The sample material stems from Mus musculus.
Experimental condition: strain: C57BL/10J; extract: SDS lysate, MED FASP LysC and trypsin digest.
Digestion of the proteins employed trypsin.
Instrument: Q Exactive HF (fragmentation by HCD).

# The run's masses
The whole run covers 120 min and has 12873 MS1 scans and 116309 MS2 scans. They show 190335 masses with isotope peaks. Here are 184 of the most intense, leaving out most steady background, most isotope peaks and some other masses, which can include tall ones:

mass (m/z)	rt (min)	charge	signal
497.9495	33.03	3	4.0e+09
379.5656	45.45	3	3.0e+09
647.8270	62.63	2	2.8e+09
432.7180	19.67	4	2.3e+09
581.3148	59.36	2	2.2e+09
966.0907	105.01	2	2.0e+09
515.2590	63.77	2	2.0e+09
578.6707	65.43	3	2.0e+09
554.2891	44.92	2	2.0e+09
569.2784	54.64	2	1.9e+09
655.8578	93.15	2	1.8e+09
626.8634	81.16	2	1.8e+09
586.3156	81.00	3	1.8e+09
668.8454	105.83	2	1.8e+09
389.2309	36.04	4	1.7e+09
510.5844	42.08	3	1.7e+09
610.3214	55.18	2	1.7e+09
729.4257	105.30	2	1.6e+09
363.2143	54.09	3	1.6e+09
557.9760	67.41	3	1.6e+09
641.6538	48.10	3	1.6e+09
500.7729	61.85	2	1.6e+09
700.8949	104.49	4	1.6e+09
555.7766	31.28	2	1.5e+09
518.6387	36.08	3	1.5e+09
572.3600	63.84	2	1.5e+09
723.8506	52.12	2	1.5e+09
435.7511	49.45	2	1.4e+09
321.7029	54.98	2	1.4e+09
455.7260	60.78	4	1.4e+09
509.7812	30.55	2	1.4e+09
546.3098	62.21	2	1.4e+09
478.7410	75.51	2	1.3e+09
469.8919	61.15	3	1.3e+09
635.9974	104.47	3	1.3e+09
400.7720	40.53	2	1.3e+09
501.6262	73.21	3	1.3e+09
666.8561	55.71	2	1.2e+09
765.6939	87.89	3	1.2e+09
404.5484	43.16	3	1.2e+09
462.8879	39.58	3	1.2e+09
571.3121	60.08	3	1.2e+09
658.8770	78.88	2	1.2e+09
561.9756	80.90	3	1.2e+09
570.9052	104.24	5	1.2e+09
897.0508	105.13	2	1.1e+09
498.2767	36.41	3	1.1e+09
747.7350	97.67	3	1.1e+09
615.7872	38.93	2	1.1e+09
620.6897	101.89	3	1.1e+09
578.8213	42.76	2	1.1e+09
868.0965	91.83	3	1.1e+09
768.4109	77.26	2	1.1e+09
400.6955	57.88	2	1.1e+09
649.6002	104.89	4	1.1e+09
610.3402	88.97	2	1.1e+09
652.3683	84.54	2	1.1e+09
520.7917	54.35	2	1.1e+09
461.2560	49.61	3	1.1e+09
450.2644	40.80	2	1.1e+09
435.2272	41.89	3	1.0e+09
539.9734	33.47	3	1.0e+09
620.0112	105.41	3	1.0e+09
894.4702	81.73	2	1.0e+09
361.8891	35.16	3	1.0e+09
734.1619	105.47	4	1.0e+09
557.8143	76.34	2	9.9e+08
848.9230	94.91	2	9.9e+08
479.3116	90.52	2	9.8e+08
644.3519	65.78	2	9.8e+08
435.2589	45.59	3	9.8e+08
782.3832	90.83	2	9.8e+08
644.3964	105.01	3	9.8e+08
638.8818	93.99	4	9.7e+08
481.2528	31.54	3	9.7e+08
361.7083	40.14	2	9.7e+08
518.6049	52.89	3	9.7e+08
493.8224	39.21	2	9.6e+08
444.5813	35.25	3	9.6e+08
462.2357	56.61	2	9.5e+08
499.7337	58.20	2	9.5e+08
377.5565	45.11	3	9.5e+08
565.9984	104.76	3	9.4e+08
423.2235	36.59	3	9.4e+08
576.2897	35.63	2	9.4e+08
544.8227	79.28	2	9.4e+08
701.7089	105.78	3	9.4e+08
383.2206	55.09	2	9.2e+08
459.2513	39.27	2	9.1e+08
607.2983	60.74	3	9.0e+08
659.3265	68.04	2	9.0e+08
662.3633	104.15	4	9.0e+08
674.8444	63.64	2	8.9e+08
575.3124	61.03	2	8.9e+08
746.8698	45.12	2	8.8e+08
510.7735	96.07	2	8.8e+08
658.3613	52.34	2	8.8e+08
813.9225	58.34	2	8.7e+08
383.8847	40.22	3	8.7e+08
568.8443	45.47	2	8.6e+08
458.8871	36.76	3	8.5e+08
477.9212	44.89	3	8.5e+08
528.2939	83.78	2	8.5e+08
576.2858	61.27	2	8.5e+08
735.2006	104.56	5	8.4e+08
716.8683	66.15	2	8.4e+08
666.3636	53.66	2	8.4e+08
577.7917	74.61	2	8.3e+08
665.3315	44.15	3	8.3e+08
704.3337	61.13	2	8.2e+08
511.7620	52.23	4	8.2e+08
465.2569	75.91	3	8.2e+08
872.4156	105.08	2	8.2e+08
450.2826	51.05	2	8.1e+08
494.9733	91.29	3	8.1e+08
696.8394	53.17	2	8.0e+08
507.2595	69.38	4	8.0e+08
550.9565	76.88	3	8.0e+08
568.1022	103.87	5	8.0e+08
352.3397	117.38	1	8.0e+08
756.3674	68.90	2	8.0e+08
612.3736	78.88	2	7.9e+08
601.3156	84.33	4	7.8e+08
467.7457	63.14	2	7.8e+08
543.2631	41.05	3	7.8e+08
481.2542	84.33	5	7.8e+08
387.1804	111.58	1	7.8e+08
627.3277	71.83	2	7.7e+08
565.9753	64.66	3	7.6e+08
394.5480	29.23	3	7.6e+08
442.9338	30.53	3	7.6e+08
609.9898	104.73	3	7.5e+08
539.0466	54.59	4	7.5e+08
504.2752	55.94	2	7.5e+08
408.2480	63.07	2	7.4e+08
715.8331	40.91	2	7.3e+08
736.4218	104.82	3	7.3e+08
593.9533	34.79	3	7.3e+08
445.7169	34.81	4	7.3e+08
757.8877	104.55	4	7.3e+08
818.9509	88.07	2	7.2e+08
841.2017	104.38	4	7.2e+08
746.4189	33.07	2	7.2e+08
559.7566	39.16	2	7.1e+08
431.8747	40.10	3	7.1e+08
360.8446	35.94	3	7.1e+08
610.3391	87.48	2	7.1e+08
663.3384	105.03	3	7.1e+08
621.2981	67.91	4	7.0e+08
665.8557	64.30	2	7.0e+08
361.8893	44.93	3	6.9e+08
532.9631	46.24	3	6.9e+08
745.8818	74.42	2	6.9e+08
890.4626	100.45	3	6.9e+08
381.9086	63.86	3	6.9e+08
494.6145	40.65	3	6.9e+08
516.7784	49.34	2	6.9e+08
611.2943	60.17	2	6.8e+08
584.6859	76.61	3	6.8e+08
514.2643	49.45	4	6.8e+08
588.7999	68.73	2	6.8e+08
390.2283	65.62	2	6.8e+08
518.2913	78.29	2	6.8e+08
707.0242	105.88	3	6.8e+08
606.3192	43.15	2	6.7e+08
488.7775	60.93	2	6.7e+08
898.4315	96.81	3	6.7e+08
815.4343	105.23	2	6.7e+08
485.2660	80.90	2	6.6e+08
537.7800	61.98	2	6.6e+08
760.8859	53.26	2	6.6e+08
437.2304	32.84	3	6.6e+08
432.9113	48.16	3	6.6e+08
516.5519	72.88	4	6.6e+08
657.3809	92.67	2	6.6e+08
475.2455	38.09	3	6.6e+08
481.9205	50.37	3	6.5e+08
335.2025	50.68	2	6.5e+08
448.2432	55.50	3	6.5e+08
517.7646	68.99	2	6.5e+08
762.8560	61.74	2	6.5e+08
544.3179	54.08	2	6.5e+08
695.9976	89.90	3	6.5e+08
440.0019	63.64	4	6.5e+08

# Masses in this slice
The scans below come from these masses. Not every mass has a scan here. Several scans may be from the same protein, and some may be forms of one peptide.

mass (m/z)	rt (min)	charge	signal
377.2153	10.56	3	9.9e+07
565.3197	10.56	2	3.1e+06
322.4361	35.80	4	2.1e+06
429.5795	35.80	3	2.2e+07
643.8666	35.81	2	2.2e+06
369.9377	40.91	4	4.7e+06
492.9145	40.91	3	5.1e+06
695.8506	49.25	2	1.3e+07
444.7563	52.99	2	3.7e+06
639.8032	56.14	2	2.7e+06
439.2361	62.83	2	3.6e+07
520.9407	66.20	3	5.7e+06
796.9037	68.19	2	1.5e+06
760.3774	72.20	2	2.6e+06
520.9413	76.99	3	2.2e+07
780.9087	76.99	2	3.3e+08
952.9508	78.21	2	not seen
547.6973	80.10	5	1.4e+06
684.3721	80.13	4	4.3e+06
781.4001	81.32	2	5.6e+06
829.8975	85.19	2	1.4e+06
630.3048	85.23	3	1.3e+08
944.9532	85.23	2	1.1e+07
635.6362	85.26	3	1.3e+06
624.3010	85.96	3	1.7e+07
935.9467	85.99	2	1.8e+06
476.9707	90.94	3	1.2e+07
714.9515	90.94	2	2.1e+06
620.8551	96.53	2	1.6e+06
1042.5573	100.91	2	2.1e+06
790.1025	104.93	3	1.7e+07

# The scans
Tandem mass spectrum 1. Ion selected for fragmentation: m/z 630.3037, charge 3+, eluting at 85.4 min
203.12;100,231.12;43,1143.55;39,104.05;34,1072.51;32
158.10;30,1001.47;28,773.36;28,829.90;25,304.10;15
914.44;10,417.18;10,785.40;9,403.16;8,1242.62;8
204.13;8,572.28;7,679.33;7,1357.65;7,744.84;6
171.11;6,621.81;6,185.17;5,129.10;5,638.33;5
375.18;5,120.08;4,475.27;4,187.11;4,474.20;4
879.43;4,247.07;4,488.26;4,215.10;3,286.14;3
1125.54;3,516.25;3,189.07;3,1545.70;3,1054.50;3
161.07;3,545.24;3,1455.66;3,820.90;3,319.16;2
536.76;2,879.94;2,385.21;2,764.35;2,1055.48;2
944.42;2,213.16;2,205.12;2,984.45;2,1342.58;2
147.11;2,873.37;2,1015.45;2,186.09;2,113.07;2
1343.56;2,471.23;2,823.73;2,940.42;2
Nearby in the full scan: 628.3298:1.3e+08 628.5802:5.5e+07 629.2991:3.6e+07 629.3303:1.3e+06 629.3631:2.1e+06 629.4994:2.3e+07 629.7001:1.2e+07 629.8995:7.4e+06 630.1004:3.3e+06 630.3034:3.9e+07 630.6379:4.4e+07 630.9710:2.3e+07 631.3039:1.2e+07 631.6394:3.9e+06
Fragment matches: 147.11: y1, 204.13: y2, 319.16: y3, 475.27: y4, 638.33: y5, 785.40: y6, 914.44: y7, 1001.47: y8, 1072.51: y9, 536.76: y9^2, 1143.55: y10, 572.28: y10^2, 1242.62: y11, 621.81: y11^2, 1357.65: y12, 679.33: y12^2, 744.84: y13^2, 1545.70: y14, 773.36: y14^2, 829.90: y15^2, 879.43: y16^2, 231.12: b2, 129.10: y1-H2O, 187.11: y2-NH3, 984.45: y8-NH3, 1054.50: y9-H2O, 1055.48: y9-NH3, 1125.54: y10-H2O, 764.35: y14-H2O^2, 820.90: y15-H2O^2, 203.12: a2, 161.07: internal-GM-CO, 171.11: internal-IG, 185.17: internal-VI-CO, 189.07: internal-GM, 213.16: internal-VI, 215.10: internal-DV, 247.07: internal-MD, 286.14: internal-DVA, 304.10: internal-GMD, 403.16: internal-GMDV, 417.18: internal-IGMD, 104.05: immonium M, 120.08: immonium F
Candidate: MVIGMDVAASEFYRDGK
Chance of being right: 99%

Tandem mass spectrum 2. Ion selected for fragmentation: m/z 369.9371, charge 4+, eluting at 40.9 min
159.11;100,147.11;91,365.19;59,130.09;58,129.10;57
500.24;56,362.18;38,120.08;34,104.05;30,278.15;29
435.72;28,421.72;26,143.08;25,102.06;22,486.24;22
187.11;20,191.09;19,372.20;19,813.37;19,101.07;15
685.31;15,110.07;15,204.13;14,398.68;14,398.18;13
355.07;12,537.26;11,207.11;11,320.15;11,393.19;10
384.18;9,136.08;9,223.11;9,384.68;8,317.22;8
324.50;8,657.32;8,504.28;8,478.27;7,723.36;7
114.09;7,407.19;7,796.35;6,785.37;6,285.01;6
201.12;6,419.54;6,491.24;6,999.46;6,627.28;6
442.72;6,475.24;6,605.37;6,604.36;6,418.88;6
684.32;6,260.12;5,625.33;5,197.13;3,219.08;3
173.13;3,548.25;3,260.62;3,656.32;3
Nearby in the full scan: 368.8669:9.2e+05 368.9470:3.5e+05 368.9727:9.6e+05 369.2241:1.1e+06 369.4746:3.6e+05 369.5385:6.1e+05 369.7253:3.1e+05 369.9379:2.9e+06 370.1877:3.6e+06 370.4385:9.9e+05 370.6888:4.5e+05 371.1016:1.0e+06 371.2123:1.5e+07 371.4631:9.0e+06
Fragment matches: 147.11: y1, 278.15: y2, 365.19: y3, 478.27: y4, 187.11: b2, 723.36: b6, 362.18: b6^2, 435.72: b7^2, 999.46: b8, 500.24: b8^2, 129.10: y1-H2O, 130.09: y1-NH3, 491.24: b8-H2O^2, 159.11: a2, 173.13: internal-LS-CO, 191.09: internal-SM-CO, 201.12: internal-LS, 219.08: internal-SM, 537.26: internal-QHRD, 548.25: internal-RDFE, 101.07: immonium Q, 102.06: immonium E, 104.05: immonium M, 110.07: immonium H, 120.08: immonium F
Candidate: SVQHRDFELSMK
Chance of being right: 99%

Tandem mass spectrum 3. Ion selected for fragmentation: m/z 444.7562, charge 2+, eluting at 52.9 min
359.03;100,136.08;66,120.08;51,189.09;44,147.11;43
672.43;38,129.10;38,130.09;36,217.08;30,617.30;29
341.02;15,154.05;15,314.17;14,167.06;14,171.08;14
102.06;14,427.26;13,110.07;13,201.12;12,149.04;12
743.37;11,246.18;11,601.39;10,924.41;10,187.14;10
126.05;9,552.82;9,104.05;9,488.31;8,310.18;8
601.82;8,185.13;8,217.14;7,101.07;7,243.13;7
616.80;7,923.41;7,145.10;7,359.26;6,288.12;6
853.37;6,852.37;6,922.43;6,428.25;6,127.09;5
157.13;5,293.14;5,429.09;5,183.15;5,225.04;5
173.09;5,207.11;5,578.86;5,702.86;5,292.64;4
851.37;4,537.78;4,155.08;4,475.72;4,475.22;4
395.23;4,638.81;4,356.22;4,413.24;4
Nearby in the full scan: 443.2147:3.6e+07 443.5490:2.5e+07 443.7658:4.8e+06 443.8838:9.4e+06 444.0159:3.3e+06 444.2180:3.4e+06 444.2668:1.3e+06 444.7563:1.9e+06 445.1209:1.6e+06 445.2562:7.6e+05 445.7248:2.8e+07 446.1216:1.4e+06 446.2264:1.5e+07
Fragment matches: 147.11: y1, 246.18: y2, 359.26: y3, 488.31: y4, 601.39: y5, 672.43: y6, 217.08: b2, 288.12: b3, 129.10: y1-H2O, 130.09: y1-NH3, 189.09: a2, 314.17: internal-EAL, 356.22: internal-LEL, 427.26: internal-ALEL, 102.06: immonium E
Candidate: SEALELVK
Chance of being right: 99%

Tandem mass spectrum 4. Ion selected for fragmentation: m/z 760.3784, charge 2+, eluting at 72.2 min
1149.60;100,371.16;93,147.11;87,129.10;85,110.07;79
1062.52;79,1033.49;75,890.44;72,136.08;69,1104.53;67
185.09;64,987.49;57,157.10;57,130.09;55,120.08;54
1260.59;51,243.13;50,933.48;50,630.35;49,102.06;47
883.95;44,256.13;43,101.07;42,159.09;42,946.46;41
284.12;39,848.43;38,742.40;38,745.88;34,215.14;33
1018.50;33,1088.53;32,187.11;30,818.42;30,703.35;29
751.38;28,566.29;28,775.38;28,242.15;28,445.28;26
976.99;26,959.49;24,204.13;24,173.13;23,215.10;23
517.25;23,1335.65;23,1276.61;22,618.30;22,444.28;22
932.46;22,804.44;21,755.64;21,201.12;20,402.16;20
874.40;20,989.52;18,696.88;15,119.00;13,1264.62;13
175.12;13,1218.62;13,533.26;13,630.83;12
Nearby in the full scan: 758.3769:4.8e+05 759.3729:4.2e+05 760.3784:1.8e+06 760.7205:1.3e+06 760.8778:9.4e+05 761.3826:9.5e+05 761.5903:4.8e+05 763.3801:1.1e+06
Fragment matches: 533.26: y5, 1149.60: y10, 1264.62: y11, 1335.65: y12, 185.09: b2, 256.13: b3, 371.16: b4, 874.40: b8, 987.49: b9, 1088.53: b10, 1260.59: b12, 242.15: y2-H2O, 243.13: y2-NH3, 566.29: y10-H2O^2, 157.10: a2, 959.49: a9, 284.12: internal-PAD, 402.16: internal-TGDQ, 101.07: immonium Q, 136.08: immonium Y
Candidate: SPADPSRYITGDQL
Chance of being right: 99%

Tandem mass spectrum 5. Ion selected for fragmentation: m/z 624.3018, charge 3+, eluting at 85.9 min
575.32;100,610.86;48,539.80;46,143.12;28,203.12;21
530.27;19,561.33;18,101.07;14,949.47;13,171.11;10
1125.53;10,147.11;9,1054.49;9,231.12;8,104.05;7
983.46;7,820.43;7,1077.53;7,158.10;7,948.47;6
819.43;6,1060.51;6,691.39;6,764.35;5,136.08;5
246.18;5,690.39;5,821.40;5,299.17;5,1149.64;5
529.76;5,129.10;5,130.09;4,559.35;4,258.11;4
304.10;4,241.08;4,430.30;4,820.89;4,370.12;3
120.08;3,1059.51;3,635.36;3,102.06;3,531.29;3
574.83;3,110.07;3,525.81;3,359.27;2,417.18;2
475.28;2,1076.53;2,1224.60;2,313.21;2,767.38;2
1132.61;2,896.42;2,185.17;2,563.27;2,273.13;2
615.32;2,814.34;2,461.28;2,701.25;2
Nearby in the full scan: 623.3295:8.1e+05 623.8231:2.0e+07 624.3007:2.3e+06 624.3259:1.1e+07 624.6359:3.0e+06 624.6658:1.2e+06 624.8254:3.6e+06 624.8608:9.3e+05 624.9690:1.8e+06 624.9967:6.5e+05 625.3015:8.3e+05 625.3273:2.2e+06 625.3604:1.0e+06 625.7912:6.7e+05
Against scan 1, this peptide measures about 18.01 Da lighter. Recurring here: that scan's b2 and y1. Shifted by that mass: scan 1's y6 to 767.38, y7 to 896.42, y8 to 983.46, y9 to 1054.49, y10 to 1125.53.
Fragment matches: 147.11: y1, 767.38: y6, 896.42: y7, 983.46: y8, 1054.49: y9, 1125.53: y10, 563.27: y10^2, 1224.60: y11, 764.35: y14^2, 820.89: y15^2, 231.12: b2, 129.10: y1-H2O, 130.09: y1-NH3, 203.12: a2, 102.06: immonium E, 104.05: immonium M, 120.08: immonium F, 136.08: immonium Y
Candidate: MVIGMDVAASEFYRD[-18.0106]GK
Chance of being right: 80%
Other candidates: something unlisted (20%)

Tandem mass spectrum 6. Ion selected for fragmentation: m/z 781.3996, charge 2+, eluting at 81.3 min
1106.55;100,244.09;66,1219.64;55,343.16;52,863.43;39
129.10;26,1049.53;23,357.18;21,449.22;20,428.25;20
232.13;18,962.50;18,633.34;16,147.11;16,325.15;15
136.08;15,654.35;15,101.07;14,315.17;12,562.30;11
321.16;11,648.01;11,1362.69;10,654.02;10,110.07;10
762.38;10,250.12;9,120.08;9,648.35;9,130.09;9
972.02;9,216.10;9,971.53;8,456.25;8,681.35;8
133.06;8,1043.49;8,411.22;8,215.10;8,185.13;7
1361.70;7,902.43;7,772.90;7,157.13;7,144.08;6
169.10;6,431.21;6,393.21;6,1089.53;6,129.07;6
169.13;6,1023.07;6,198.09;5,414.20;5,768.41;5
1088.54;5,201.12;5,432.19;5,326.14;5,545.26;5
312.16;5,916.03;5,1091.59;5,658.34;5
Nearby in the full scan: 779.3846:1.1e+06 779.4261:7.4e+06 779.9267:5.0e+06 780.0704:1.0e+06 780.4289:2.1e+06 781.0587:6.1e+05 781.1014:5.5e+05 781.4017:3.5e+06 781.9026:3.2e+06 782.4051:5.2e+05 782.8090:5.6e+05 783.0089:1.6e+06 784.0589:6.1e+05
Fragment matches: 147.11: y1, 250.12: y2, 321.16: y3, 449.22: y4, 562.30: y5, 633.34: y6, 762.38: y7, 863.43: y8, 962.50: y9, 1049.53: y10, 1106.55: y11, 1219.64: y12, 215.10: b2, 343.16: b3, 456.25: b4, 129.10: y1-H2O, 130.09: y1-NH3, 431.21: y4-H2O, 432.19: y4-NH3, 1088.54: y11-H2O, 1089.53: y11-NH3, 325.15: b3-H2O, 326.14: b3-NH3, 681.35: b7-H2O, 315.17: a3, 428.25: a4, 157.13: internal-AI-CO, 185.13: internal-AI, 201.12: internal-VT, 216.10: internal-N[+0.9840]Q-CO, 244.09: internal-N[+0.9840]Q, 357.18: internal-N[+0.9840]QI, 414.20: internal-N[+0.9840]QIG, 101.07: immonium Q
Candidate: VN[+0.9840]QIGSVTEAIQACK
Chance of being right: 98%

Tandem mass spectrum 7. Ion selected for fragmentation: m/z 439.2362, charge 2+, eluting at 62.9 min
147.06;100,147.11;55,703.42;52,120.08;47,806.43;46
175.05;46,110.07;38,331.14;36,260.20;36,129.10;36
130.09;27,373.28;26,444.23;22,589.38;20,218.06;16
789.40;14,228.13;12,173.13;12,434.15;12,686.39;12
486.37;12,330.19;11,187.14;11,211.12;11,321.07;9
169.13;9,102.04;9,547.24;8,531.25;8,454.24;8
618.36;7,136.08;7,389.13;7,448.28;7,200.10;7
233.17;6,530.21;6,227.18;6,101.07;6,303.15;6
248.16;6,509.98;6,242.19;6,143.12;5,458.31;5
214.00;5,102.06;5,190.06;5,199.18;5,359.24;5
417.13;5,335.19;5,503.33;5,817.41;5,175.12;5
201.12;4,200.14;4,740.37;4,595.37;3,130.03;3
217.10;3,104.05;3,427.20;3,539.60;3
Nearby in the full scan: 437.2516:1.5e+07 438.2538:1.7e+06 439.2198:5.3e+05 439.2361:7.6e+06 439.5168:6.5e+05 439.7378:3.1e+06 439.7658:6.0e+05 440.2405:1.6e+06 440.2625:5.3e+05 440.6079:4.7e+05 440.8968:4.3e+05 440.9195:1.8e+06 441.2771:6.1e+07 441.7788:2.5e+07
Fragment matches: 147.11: y1, 260.20: y2, 373.28: y3, 486.37: y4, 589.38: y5, 703.42: y6, 806.43: y7, 175.05: b2, 129.10: y1-H2O, 130.09: y1-NH3, 242.19: y2-H2O, 686.39: y6-NH3, 789.40: y7-NH3, 147.06: a2, 190.06: internal-CN-CO, 199.18: internal-LL-CO, 217.10: internal-CL, 218.06: internal-CN, 227.18: internal-LL, 321.07: internal-CNC, 330.19: internal-CLL, 331.14: internal-NCL, 434.15: internal-CNCL, 444.23: internal-NCLL
Candidate: ACNCLLLK
Chance of being right: 99%

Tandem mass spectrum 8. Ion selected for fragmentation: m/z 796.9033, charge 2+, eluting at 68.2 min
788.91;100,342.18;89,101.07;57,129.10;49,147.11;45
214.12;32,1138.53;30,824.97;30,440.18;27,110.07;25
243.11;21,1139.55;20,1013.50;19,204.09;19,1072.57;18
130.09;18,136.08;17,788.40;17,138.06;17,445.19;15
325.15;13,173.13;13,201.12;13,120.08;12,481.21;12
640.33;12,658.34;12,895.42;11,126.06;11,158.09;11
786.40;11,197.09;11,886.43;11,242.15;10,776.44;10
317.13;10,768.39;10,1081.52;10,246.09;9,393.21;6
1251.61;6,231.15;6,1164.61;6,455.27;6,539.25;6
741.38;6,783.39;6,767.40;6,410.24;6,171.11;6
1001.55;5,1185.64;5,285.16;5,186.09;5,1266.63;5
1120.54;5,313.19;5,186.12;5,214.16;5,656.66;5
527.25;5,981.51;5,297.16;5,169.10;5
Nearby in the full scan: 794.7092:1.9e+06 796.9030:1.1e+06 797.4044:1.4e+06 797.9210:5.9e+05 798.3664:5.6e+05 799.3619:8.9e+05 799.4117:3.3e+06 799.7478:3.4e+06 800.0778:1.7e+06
Fragment matches: 147.11: y1, 481.21: y4, 895.42: y8, 1081.52: y10, 1138.53: y11, 1251.61: y12, 214.12: b2, 342.18: b3, 455.27: b4, 129.10: y1-H2O, 130.09: y1-NH3, 197.09: b2-NH3, 325.15: b3-NH3, 186.12: a2, 313.19: internal-AIQ, 101.07: immonium Q
Candidate: VNQIGSVTEAIQAC[+31.9898]K
Chance of being right: 85%
Other candidates: something unlisted (15%)

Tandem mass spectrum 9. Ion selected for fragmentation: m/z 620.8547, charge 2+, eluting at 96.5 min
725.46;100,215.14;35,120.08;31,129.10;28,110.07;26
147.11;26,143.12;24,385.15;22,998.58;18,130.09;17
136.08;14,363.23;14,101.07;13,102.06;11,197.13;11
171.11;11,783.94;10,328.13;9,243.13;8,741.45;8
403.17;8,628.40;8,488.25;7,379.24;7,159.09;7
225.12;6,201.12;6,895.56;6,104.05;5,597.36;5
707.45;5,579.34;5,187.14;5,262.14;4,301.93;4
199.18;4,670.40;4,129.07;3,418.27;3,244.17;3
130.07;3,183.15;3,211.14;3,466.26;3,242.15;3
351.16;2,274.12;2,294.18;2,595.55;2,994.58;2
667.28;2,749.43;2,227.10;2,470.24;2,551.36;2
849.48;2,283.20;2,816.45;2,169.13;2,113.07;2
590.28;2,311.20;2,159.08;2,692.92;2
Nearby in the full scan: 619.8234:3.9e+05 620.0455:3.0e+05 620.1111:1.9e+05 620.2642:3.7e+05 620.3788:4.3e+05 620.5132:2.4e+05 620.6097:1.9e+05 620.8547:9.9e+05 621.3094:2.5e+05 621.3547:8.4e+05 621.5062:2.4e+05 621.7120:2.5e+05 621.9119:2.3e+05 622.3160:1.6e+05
Fragment matches: 147.11: y1, 418.27: y4, 628.40: y6, 725.46: y7, 363.23: y7^2, 895.56: y9, 998.58: y10, 243.13: b2, 403.17: b4, 129.10: y1-H2O, 130.09: y1-NH3, 707.45: y7-H2O, 225.12: b2-H2O, 328.13: b3-H2O, 385.15: b4-H2O, 102.06: a1, 215.14: a2, 143.12: internal-GL-CO, 159.08: internal-AS, 171.11: internal-GL, 183.15: internal-LP-CO, 201.12: internal-SL, 211.14: internal-LP, 274.12: internal-LCG, 379.24: internal-PPIA, 466.26: internal-PPIAS
Candidate: ELCGLPPIASLK
Chance of being right: 99%

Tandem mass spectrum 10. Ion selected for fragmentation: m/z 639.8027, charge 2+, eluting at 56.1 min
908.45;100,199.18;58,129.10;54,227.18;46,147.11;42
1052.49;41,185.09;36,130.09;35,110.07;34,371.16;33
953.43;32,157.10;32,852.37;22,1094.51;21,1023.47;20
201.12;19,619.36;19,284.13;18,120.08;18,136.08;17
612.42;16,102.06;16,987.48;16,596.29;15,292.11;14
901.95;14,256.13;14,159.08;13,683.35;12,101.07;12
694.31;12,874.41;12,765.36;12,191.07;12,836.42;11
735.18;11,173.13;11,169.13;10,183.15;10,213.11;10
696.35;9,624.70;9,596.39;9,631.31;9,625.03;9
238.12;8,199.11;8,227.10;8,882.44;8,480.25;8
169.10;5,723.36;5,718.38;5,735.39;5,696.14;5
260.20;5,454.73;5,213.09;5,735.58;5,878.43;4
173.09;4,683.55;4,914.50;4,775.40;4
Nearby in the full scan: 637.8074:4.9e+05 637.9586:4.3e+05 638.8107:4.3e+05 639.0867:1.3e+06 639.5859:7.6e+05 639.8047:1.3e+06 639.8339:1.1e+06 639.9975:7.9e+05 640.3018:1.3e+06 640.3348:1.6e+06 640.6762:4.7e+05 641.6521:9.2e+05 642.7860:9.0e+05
Relative to scan 4, the neutral mass is about 241.15 Da lighter. The peaks in common include that scan's b2, b3, b4, b8 and b9. Moved by the same mass: that scan's y10 to 908.45 (y8 here), y11 to 1023.47 (y9 here), y12 to 1094.51 (y10 here).
Fragment matches: 191.07: y2, 292.11: y3, 908.45: y8, 454.73: y8^2, 1023.47: y9, 1094.51: y10, 596.29: y11^2, 185.09: b2, 256.13: b3, 371.16: b4, 874.41: b8, 987.48: b9, 238.12: b3-H2O, 694.31: b7-NH3, 157.10: a2, 284.13: internal-PAD, 136.08: immonium Y
Candidate: SPADPSRYITGD
Chance of being right: 99%

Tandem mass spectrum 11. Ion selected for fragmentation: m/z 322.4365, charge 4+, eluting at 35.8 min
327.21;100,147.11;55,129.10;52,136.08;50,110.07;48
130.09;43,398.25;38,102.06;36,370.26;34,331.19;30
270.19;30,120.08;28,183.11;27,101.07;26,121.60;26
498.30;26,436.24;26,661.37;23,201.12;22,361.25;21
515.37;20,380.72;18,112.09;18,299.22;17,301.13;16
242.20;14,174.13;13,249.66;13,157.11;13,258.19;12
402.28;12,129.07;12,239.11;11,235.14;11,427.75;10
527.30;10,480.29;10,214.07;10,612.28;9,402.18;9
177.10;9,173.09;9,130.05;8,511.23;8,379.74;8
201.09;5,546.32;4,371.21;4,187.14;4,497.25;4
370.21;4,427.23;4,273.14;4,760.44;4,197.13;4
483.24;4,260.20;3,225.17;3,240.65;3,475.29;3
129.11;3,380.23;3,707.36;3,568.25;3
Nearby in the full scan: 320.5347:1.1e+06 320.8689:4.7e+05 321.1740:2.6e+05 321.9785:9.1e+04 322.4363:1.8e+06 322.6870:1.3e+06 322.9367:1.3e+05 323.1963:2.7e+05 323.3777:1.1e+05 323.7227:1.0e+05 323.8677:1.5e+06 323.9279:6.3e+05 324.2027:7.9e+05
Fragment matches: 147.11: y1, 260.20: y2, 361.25: y3, 498.30: y4, 249.66: y4^2, 661.37: y5, 331.19: y5^2, 760.44: y6, 380.72: y6^2, 270.19: b2, 327.21: b3, 398.25: b4, 527.30: b5, 129.10: y1-H2O, 130.09: y1-NH3, 480.29: y4-H2O, 240.65: y4-H2O^2, 436.24: y7-H2O^2, 129.11: a1, 242.20: a2, 299.22: a3, 370.26: a4, 101.07: internal-GA-CO, 129.07: internal-GA, 173.09: internal-AE-CO, 201.09: internal-AE, 239.11: internal-HT, 273.14: internal-YH-CO, 301.13: internal-YH, 402.18: internal-YHT, 102.06: immonium E, 110.07: immonium H, 112.09: immonium R-NH3, 136.08: immonium Y
Candidate: RLGAEVYHTLK
Chance of being right: 99%

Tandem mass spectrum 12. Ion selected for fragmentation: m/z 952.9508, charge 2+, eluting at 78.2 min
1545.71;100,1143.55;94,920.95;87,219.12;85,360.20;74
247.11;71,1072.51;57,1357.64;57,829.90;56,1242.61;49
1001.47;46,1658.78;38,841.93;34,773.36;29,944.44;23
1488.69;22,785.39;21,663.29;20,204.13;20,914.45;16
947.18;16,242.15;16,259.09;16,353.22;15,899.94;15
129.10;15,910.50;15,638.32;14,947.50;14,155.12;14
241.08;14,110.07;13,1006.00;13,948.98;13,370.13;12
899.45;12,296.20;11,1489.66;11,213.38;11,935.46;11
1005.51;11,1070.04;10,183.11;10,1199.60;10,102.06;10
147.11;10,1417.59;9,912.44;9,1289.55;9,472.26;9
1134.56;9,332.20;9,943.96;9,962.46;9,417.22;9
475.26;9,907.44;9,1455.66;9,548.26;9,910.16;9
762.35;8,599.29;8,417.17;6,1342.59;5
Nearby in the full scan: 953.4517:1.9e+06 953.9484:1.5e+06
Against scan 1, this peptide measures about 16.00 Da heavier. The peaks in common include that scan's y8, y9, y10, y11, y12, y14, y14^2 and y15^2. Shifted by that mass: that scan's b2 to 247.11.
Fragment matches: 147.11: y1, 204.13: y2, 475.26: y4, 638.32: y5, 785.39: y6, 914.45: y7, 1001.47: y8, 1072.51: y9, 1143.55: y10, 1242.61: y11, 1357.64: y12, 1488.69: y13, 1545.71: y14, 773.36: y14^2, 1658.78: y15, 829.90: y15^2, 247.11: b2, 360.20: b3, 548.26: b5, 663.29: b6, 762.35: b7, 129.10: y1-H2O, 183.11: b2-CH4SO, 296.20: b3-CH4SO, 353.22: b4-CH4SO, 599.29: b6-CH4SO, 219.12: a2, 332.20: a3, 920.95: precursor-CH4SO^2, 944.44: precursor-NH3^2, 242.15: internal-VAA, 102.06: immonium E
Candidate: M[+15.9949]VIGMDVAASEFYRDGK
Chance of being right: 99%

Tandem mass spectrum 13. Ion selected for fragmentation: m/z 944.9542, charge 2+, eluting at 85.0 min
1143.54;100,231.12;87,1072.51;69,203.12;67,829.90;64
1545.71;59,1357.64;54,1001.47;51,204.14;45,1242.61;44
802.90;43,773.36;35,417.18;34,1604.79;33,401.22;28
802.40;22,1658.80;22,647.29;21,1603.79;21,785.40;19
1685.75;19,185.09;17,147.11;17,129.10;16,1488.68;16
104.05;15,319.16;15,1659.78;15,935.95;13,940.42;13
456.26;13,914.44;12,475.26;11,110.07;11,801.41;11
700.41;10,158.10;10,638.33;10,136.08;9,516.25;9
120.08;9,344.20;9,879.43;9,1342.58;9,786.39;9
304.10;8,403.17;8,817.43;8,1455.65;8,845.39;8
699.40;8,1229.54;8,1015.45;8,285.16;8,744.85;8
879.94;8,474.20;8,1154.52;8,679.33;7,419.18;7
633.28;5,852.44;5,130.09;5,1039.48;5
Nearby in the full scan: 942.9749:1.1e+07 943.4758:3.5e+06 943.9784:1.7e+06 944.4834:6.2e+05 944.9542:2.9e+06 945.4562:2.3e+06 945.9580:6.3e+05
The same neutral mass as scan 1, in a different charge state and at about the same time. The peaks in common include scan 1's y11, y12, y12^2, y13^2, y14, y14^2, y15^2 and y16^2.
Fragment matches: 147.11: y1, 204.14: y2, 319.16: y3, 475.26: y4, 638.33: y5, 785.40: y6, 914.44: y7, 1001.47: y8, 1072.51: y9, 1143.54: y10, 1242.61: y11, 1357.64: y12, 679.33: y12^2, 1488.68: y13, 744.85: y13^2, 1545.71: y14, 773.36: y14^2, 1658.80: y15, 829.90: y15^2, 879.43: y16^2, 231.12: b2, 344.20: b3, 401.22: b4, 647.29: b6, 129.10: y1-H2O, 130.09: y1-NH3, 203.12: a2, 935.95: precursor-H2O^2, 304.10: internal-GMD, 403.17: internal-GMDV, 417.18: internal-IGMD, 104.05: immonium M, 120.08: immonium F, 136.08: immonium Y
Candidate: MVIGMDVAASEFYRDGK
Chance of being right: 99%

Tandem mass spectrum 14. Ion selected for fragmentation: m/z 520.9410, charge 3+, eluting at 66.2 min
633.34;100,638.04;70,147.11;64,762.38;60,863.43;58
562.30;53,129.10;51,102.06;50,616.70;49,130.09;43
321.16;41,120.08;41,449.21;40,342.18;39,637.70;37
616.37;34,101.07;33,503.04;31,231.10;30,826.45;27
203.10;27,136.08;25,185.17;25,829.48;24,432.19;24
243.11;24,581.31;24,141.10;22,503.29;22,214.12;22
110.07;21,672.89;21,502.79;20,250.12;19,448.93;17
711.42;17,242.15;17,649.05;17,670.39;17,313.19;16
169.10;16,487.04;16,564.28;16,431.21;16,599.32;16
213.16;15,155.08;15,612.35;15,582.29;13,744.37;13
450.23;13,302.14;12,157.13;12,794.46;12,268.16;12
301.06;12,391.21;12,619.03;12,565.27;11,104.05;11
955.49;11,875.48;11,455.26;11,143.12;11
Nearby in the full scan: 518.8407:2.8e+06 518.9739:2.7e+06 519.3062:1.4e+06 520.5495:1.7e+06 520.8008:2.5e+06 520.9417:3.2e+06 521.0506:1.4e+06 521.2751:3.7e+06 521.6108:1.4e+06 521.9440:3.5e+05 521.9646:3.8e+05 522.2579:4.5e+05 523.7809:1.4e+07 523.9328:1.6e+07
Relative to scan 6, the neutral mass is about 0.98 Da lighter. Shared peaks include scan 6's y1, y2, y3, y4, y5, y6, y7 and y8. Moved by the same mass: that scan's b2 to 214.12, b3 to 342.18, b4 to 455.26.
Fragment matches: 147.11: y1, 250.12: y2, 321.16: y3, 449.21: y4, 562.30: y5, 633.34: y6, 762.38: y7, 863.43: y8, 214.12: b2, 342.18: b3, 455.26: b4, 599.32: b6, 129.10: y1-H2O, 130.09: y1-NH3, 431.21: y4-H2O, 432.19: y4-NH3, 744.37: y7-H2O, 581.31: b6-H2O, 582.29: b6-NH3, 302.14: internal-TEA, 313.19: internal-AIQ, 101.07: immonium Q, 102.06: immonium E
Candidate: VNQIGSVTEAIQACK
Chance of being right: 99%

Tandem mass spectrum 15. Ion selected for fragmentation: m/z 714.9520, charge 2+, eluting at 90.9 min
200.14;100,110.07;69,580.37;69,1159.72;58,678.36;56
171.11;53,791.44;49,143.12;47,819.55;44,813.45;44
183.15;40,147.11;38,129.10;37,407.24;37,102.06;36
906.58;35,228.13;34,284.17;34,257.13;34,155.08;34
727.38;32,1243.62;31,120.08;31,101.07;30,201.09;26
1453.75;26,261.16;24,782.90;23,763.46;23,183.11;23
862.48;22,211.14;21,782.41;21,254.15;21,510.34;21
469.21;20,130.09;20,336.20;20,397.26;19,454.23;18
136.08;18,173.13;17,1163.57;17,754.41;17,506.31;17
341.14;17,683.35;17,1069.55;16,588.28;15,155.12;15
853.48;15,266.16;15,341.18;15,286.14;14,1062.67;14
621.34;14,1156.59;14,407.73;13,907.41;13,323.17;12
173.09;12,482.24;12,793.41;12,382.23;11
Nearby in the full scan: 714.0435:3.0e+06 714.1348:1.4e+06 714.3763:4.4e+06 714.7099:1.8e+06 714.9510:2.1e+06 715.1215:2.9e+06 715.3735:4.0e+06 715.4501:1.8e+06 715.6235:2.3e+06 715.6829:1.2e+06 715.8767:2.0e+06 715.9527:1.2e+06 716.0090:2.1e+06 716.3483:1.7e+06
Fragment matches: 147.11: y1, 397.26: y3, 510.34: y4, 819.55: y7, 906.58: y8, 1062.67: y10, 1159.72: y11, 580.37: y11^2, 171.11: b2, 129.10: y1-H2O, 130.09: y1-NH3, 143.12: a2, 254.15: internal-VPG, 341.18: internal-PGVS, 110.07: immonium H
Candidate: GIVPGVSPLVLHIK
Chance of being right: 90%
Other candidates: GIVPGVSPLVLIHK (5%)
The order of two neighbouring residues is in doubt.

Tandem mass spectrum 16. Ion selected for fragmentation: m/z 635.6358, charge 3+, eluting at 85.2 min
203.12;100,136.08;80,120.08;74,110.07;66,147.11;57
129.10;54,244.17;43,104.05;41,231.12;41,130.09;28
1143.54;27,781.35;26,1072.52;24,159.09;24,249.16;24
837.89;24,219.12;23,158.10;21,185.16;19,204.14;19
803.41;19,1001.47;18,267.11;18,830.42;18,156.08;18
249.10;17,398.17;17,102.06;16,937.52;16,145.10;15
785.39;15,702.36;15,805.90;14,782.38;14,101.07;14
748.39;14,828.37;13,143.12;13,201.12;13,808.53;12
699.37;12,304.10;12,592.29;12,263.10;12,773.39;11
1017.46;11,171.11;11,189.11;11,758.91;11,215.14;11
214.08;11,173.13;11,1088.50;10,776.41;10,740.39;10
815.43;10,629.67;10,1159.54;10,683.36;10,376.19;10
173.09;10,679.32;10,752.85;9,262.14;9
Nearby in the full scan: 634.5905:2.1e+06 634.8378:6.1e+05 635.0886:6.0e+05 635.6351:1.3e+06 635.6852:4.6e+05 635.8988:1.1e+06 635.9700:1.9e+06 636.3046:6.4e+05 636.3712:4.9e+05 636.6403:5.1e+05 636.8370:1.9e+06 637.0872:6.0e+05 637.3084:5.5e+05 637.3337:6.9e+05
Same neutral mass as scan 12, in a different charge state, but 7 min later. A modification may sit on another residue here, which would move the fragments between the two sites. The peaks in common include that scan's y1, y2, y6, y8, y9 and y10.
Fragment matches: 147.11: y1, 204.14: y2, 785.39: y6, 1001.47: y8, 1072.52: y9, 1143.54: y10, 679.32: y12^2, 752.85: y13^2, 781.35: y14^2, 837.89: y15^2, 231.12: b2, 129.10: y1-H2O, 130.09: y1-NH3, 805.90: y15-CH4SO^2, 203.12: a2, 143.12: internal-IG-CO, 171.11: internal-IG, 102.06: immonium E, 104.05: immonium M, 120.08: immonium F, 136.08: immonium Y
Candidate: MVIGM[+15.9949]DVAASEFYRDGK
Chance of being right: 99%

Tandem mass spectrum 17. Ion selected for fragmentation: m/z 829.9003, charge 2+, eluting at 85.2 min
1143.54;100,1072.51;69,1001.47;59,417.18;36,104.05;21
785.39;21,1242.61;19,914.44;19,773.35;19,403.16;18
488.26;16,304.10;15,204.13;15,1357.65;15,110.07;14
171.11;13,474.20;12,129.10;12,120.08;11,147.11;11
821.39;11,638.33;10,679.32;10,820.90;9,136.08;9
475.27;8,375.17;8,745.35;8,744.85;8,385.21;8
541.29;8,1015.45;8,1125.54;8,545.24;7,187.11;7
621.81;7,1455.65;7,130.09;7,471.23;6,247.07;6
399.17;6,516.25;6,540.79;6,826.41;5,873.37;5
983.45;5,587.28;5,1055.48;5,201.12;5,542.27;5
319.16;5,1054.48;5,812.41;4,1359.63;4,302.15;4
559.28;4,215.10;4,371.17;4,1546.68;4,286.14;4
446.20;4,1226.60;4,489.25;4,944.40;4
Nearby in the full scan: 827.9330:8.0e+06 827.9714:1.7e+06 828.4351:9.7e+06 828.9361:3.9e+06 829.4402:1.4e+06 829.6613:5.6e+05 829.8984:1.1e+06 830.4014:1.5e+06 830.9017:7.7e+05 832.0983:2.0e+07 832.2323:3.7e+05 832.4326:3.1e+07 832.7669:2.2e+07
Compared with scan 1, this peptide measures about 230.10 Da lighter. Recurring here: that scan's y9, y10, y11, y11^2, y12, y12^2, y13^2 and y14^2.
Fragment matches: 147.11: y1, 204.13: y2, 319.16: y3, 475.27: y4, 638.33: y5, 785.39: y6, 914.44: y7, 1001.47: y8, 1072.51: y9, 1143.54: y10, 1242.61: y11, 621.81: y11^2, 1357.65: y12, 679.32: y12^2, 744.85: y13^2, 773.35: y14^2, 171.11: b2, 302.15: b3, 417.18: b4, 516.25: b5, 587.28: b6, 745.35: b8, 1455.65: b13, 129.10: y1-H2O, 130.09: y1-NH3, 187.11: y2-NH3, 983.45: y8-H2O, 1054.48: y9-H2O, 1055.48: y9-NH3, 1125.54: y10-H2O, 399.17: b4-H2O, 488.26: a5, 820.90: precursor-H2O^2, 821.39: precursor-NH3^2, 215.10: internal-DV, 247.07: internal-MD, 304.10: internal-GMD, 403.16: internal-GMDV, 104.05: immonium M, 120.08: immonium F, 136.08: immonium Y
Candidate: IGMDVAASEFYRDGK
Chance of being right: 99%

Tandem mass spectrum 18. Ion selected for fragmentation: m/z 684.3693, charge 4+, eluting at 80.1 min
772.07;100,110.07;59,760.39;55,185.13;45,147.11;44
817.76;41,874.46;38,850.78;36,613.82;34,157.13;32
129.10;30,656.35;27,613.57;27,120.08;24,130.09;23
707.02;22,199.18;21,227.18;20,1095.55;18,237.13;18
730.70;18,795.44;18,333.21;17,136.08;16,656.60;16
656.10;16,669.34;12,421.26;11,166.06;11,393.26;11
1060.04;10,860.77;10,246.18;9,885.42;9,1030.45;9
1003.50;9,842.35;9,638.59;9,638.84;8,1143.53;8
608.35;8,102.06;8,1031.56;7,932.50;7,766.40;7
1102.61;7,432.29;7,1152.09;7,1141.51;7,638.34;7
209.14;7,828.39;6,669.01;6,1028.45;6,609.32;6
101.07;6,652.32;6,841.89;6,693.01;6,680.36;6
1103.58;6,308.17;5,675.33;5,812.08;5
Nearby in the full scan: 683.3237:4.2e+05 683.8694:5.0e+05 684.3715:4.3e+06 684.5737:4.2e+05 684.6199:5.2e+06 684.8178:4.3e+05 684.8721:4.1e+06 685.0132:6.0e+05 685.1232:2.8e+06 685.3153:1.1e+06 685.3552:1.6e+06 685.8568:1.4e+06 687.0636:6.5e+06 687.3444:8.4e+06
Fragment matches: 147.11: y1, 246.18: y2, 333.21: y3, 432.29: y4, 1103.58: y10, 760.39: y13^2, 772.07: y20^3, 817.76: y21^3, 613.57: y21^4, 850.78: y22^3, 638.34: y22^4, 874.46: y23^3, 656.10: y23^4, 185.13: b2, 421.26: b4, 608.35: b11^2, 669.01: b17^3, 1060.04: b18^2, 707.02: b18^3, 1095.55: b19^2, 730.70: b19^3, 1152.09: b20^2, 129.10: y1-H2O, 130.09: y1-NH3, 157.13: a2, 393.26: a4, 209.14: internal-VH-CO, 237.13: internal-VH, 308.17: internal-AVH, 101.07: immonium Q, 102.06: immonium E, 110.07: immonium H, 613.82: y21^4 isotope, 638.59: y22^4 isotope, 638.84: y22^4 2nd isotope, 656.35: y23^4 isotope, 656.60: y23^4 2nd isotope, 669.34: b17^3 isotope
Candidate: IAVHPLREAIDMRENMQNAIVSVK
Chance of being right: 99%

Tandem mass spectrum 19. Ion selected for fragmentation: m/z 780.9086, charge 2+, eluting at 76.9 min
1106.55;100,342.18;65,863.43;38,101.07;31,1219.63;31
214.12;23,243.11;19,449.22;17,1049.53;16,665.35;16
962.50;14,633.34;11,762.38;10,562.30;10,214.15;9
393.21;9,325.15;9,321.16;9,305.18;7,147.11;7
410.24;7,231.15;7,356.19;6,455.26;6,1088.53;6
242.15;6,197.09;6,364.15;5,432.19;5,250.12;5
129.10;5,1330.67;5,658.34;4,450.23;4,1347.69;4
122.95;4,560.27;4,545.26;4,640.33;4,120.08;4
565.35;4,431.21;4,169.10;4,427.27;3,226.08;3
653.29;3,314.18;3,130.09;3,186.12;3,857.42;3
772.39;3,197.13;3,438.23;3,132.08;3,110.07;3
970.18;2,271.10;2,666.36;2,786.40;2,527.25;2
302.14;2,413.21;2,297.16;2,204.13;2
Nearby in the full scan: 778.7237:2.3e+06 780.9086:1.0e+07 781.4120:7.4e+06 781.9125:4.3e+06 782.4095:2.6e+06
Same neutral mass as scan 14, in a different charge state, but 11 min later. Shared peaks include that scan's y1, y2, y3, y4, y5, y6, y7 and y8.
Fragment matches: 147.11: y1, 250.12: y2, 321.16: y3, 449.22: y4, 562.30: y5, 633.34: y6, 762.38: y7, 863.43: y8, 962.50: y9, 1049.53: y10, 1106.55: y11, 1219.63: y12, 1347.69: y13, 214.12: b2, 342.18: b3, 455.26: b4, 129.10: y1-H2O, 130.09: y1-NH3, 431.21: y4-H2O, 432.19: y4-NH3, 1088.53: y11-H2O, 1330.67: y13-NH3, 665.35: y13-H2O^2, 197.09: b2-NH3, 325.15: b3-NH3, 438.23: b4-NH3, 186.12: a2, 314.18: a3, 427.27: a4, 772.39: precursor-NH3^2, 214.15: internal-QI-CO, 242.15: internal-QI, 243.11: internal-NQ, 302.14: internal-TEA, 356.19: internal-NQI, 101.07: immonium Q
Candidate: VNQIGSVTEAIQACK
Chance of being right: 99%

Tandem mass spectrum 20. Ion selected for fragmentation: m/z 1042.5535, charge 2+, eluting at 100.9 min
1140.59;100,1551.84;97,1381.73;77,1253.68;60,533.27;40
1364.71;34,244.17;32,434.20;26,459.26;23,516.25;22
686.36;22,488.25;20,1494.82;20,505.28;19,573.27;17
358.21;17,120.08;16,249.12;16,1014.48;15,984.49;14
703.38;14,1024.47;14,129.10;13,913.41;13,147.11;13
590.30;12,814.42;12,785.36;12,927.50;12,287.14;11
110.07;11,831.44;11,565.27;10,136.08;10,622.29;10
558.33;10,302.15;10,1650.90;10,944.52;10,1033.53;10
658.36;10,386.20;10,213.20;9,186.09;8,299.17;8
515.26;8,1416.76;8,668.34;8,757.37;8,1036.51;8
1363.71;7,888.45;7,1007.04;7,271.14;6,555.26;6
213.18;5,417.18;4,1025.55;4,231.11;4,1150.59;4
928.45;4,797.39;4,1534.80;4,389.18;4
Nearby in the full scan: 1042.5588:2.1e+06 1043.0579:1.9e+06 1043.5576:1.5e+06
Fragment matches: 147.11: y1, 244.17: y2, 358.21: y3, 459.26: y4, 558.33: y5, 984.49: y9, 1140.59: y11, 1253.68: y12, 1381.73: y13, 1494.82: y14, 1551.84: y15, 1650.90: y16, 249.12: b2, 434.20: b4, 533.27: b5, 590.30: b6, 703.38: b7, 831.44: b8, 944.52: b9, 129.10: y1-H2O, 1363.71: y13-H2O, 1364.71: y13-NH3, 1534.80: y15-NH3, 231.11: b2-H2O, 302.15: b3-H2O, 417.18: b4-NH3, 515.26: b5-H2O, 516.25: b5-NH3, 573.27: b6-NH3, 686.36: b7-NH3, 814.42: b8-NH3, 927.50: b9-NH3, 505.28: a5, 186.09: internal-AN, 271.14: internal-NVG, 287.14: internal-TAN, 299.17: internal-GIQ, 386.20: internal-TANV, 120.08: immonium F
Candidate: FTANVGIQIVGD[-18.0106]DLTVTNPK
Chance of being right: 35%
Other candidates: FTANVGIQIVGDD[-18.0106]LTVTNPK (35%); FTANVGIQIVGDDLT[-18.0106]VTNPK (20%)
The site of the modification is ambiguous.

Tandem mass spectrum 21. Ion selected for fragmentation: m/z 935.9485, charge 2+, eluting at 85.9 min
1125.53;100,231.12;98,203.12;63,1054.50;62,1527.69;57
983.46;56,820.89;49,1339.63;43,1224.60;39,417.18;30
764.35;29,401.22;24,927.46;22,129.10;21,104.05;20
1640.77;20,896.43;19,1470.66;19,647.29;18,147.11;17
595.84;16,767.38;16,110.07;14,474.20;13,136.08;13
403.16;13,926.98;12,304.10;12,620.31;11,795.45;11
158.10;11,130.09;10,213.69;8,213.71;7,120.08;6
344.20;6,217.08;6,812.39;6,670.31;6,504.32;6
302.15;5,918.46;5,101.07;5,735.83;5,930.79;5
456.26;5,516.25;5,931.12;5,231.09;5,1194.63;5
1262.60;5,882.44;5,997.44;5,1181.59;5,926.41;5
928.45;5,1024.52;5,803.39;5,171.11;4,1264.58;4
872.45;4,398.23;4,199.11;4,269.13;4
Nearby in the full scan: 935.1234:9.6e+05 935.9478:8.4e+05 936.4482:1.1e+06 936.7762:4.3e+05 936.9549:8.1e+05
Against scan 1, this peptide measures about 18.01 Da lighter. The peaks in common include that scan's b2 and y1. Shifted by that mass: that scan's y5 to 620.31, y6 to 767.38, y7 to 896.43, y8 to 983.46, y9 to 1054.50.
Fragment matches: 147.11: y1, 620.31: y5, 767.38: y6, 896.43: y7, 983.46: y8, 1054.50: y9, 1125.53: y10, 1224.60: y11, 1339.63: y12, 670.31: y12^2, 1470.66: y13, 735.83: y13^2, 1527.69: y14, 764.35: y14^2, 1640.77: y15, 820.89: y15^2, 231.12: b2, 344.20: b3, 401.22: b4, 647.29: b6, 129.10: y1-H2O, 130.09: y1-NH3, 812.39: y15-NH3^2, 203.12: a2, 171.11: internal-IG, 217.08: internal-SE, 302.15: internal-IGM, 304.10: internal-GMD, 403.16: internal-GMDV, 417.18: internal-IGMD, 104.05: immonium M, 120.08: immonium F, 136.08: immonium Y
Candidate: MVIGMDVAASEFYRD[-18.0106]GK
Chance of being right: 85%
Other candidates: something unlisted (15%)

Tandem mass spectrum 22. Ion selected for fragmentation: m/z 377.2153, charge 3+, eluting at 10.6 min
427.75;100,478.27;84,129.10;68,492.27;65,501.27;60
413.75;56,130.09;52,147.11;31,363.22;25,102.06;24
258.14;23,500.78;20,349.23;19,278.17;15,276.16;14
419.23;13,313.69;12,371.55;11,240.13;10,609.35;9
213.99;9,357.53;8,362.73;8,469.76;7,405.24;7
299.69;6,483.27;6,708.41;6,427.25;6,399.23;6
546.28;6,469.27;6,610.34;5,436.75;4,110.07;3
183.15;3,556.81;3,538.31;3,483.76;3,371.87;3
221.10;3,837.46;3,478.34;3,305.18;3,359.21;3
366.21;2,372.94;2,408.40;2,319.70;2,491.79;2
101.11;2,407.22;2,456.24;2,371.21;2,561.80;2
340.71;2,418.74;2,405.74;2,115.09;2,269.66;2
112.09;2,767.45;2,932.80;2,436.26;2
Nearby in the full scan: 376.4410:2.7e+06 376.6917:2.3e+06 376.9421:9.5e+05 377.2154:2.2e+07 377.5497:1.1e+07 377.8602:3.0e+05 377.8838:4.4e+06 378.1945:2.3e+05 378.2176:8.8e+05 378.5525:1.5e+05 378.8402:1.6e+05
Fragment matches: 147.11: y1, 276.16: y2, 366.21: y6^2, 399.23: b3, 278.17: b4^2, 313.69: b5^2, 363.22: b6^2, 427.75: b7^2, 492.27: b8^2, 129.10: y1-H2O, 130.09: y1-NH3, 258.14: y2-H2O, 538.31: b4-NH3, 269.66: b4-NH3^2, 609.35: b5-NH3, 305.18: b5-NH3^2, 708.41: b6-NH3, 837.46: b7-NH3, 418.74: b7-H2O^2, 419.23: b7-NH3^2, 483.76: b8-NH3^2, 371.21: precursor-H2O^3, 101.11: immonium K, 102.06: immonium E, 112.09: immonium R-NH3
Candidate: RIERAVEEK
Chance of being right: 99%

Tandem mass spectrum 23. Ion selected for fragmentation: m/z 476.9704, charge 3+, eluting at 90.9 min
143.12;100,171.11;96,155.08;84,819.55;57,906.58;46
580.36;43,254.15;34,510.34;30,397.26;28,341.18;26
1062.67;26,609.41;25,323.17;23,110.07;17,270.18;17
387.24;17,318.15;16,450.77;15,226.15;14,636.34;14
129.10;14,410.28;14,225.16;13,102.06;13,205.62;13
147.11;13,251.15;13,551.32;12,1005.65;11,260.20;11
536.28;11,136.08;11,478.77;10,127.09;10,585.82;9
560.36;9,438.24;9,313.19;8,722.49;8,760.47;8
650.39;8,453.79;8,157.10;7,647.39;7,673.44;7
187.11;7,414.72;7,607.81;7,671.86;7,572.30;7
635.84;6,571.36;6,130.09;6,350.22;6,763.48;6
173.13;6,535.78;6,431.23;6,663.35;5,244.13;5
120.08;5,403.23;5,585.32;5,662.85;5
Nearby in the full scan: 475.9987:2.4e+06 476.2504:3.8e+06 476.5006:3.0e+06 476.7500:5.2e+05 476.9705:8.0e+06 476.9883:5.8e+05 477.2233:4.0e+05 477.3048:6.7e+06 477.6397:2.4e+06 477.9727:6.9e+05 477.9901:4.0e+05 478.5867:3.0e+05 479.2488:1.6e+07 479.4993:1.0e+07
The same neutral mass as scan 15, in a different charge state and at about the same time. Shared peaks include scan 15's b2, y1, y3, y4, y7, y8, y10 and y11^2.
Fragment matches: 147.11: y1, 260.20: y2, 397.26: y3, 510.34: y4, 609.41: y5, 722.49: y6, 819.55: y7, 410.28: y7^2, 906.58: y8, 453.79: y8^2, 1005.65: y9, 1062.67: y10, 580.36: y11^2, 387.24: y11^3, 171.11: b2, 270.18: b3, 129.10: y1-H2O, 130.09: y1-NH3, 571.36: y11-H2O^2, 143.12: a2, 127.09: internal-PG-CO, 155.08: internal-PG, 157.10: internal-GV, 187.11: internal-VS, 244.13: internal-GVS, 251.15: internal-LH, 254.15: internal-VPG, 341.18: internal-PGVS, 350.22: internal-VLH, 438.24: internal-PGVSP, 551.32: internal-PGVSPL, 560.36: internal-PLVLH, 673.44: internal-PLVLHI, 110.07: immonium H
Candidate: GIVPGVSPLVLHIK
Chance of being right: 99%

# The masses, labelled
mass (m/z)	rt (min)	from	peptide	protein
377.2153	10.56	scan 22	RIERAVEEK	Eno2
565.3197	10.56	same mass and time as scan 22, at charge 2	RIERAVEEK	Eno2
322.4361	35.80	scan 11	RLGAEVYHTLK	Eno2
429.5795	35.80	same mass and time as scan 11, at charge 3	RLGAEVYHTLK	Eno2
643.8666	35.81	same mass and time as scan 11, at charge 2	RLGAEVYHTLK	Eno2
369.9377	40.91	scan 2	SVQHRDFELSMK	Plcl1
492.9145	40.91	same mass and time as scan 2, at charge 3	SVQHRDFELSMK	Plcl1
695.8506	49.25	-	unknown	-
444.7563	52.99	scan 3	SEALELVK	Eno2
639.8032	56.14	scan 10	SPADPSRYITGD	Eno2
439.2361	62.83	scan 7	ACNCLLLK	Eno2 (or a close relative)
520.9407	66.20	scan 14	VNQIGSVTEAIQACK	Eno2
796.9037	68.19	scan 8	VNQIGSVTEAIQAC[+31.9898]K	Eno2
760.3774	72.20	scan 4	SPADPSRYITGDQL	Eno2
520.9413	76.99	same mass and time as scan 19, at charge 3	VNQIGSVTEAIQACK	Eno2
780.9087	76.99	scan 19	VNQIGSVTEAIQACK	Eno2
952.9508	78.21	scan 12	M[+15.9949]VIGMDVAASEFYRDGK	Eno2
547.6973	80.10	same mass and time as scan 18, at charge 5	IAVHPLREAIDMRENMQNAIVSVK	Plcl1
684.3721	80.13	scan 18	IAVHPLREAIDMRENMQNAIVSVK	Plcl1
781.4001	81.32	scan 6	VN[+0.9840]QIGSVTEAIQACK	Eno2
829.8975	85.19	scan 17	IGMDVAASEFYRDGK	Eno2
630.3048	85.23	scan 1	MVIGMDVAASEFYRDGK	Eno2
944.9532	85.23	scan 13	MVIGMDVAASEFYRDGK	Eno2
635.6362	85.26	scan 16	MVIGM[+15.9949]DVAASEFYRDGK	Eno2
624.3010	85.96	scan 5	MVIGMDVAASEFYRD[-18.0106]GK (uncertain)	Eno2, if the peptide is right
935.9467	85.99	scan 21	MVIGMDVAASEFYRD[-18.0106]GK	Eno2
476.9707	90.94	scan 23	GIVPGVSPLVLHIK	Plcl1
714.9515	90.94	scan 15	GIVPGVSPLVLHIK	Plcl1
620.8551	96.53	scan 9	ELCGLPPIASLK	Plcl1
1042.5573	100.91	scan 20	FTANVGIQIVGD[-18.0106]DLTVTNPK (site uncertain)	Eno2
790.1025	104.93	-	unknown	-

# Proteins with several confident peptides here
- Scans 1, 3, 4, 6, 7, 8, 10, 11, 12, 13, 14, 16, 17, 19, 20, 21 and 22: 10 peptides of Gamma-enolase (Eno2, P17183). These scans cover residues 183-193, 221-228, 240-256, 263-276 and 307-358 of its 434 residues. 1 of the peptides could also come from a close relative. Scan 5 may belong here too.
- Scans 2, 9, 15, 18 and 23: 4 peptides of Inactive phospholipase C-like protein 1 (Plcl1, Q3USB7). These scans cover residues 595-606, 714-727 and 890-925 of its 1096 residues.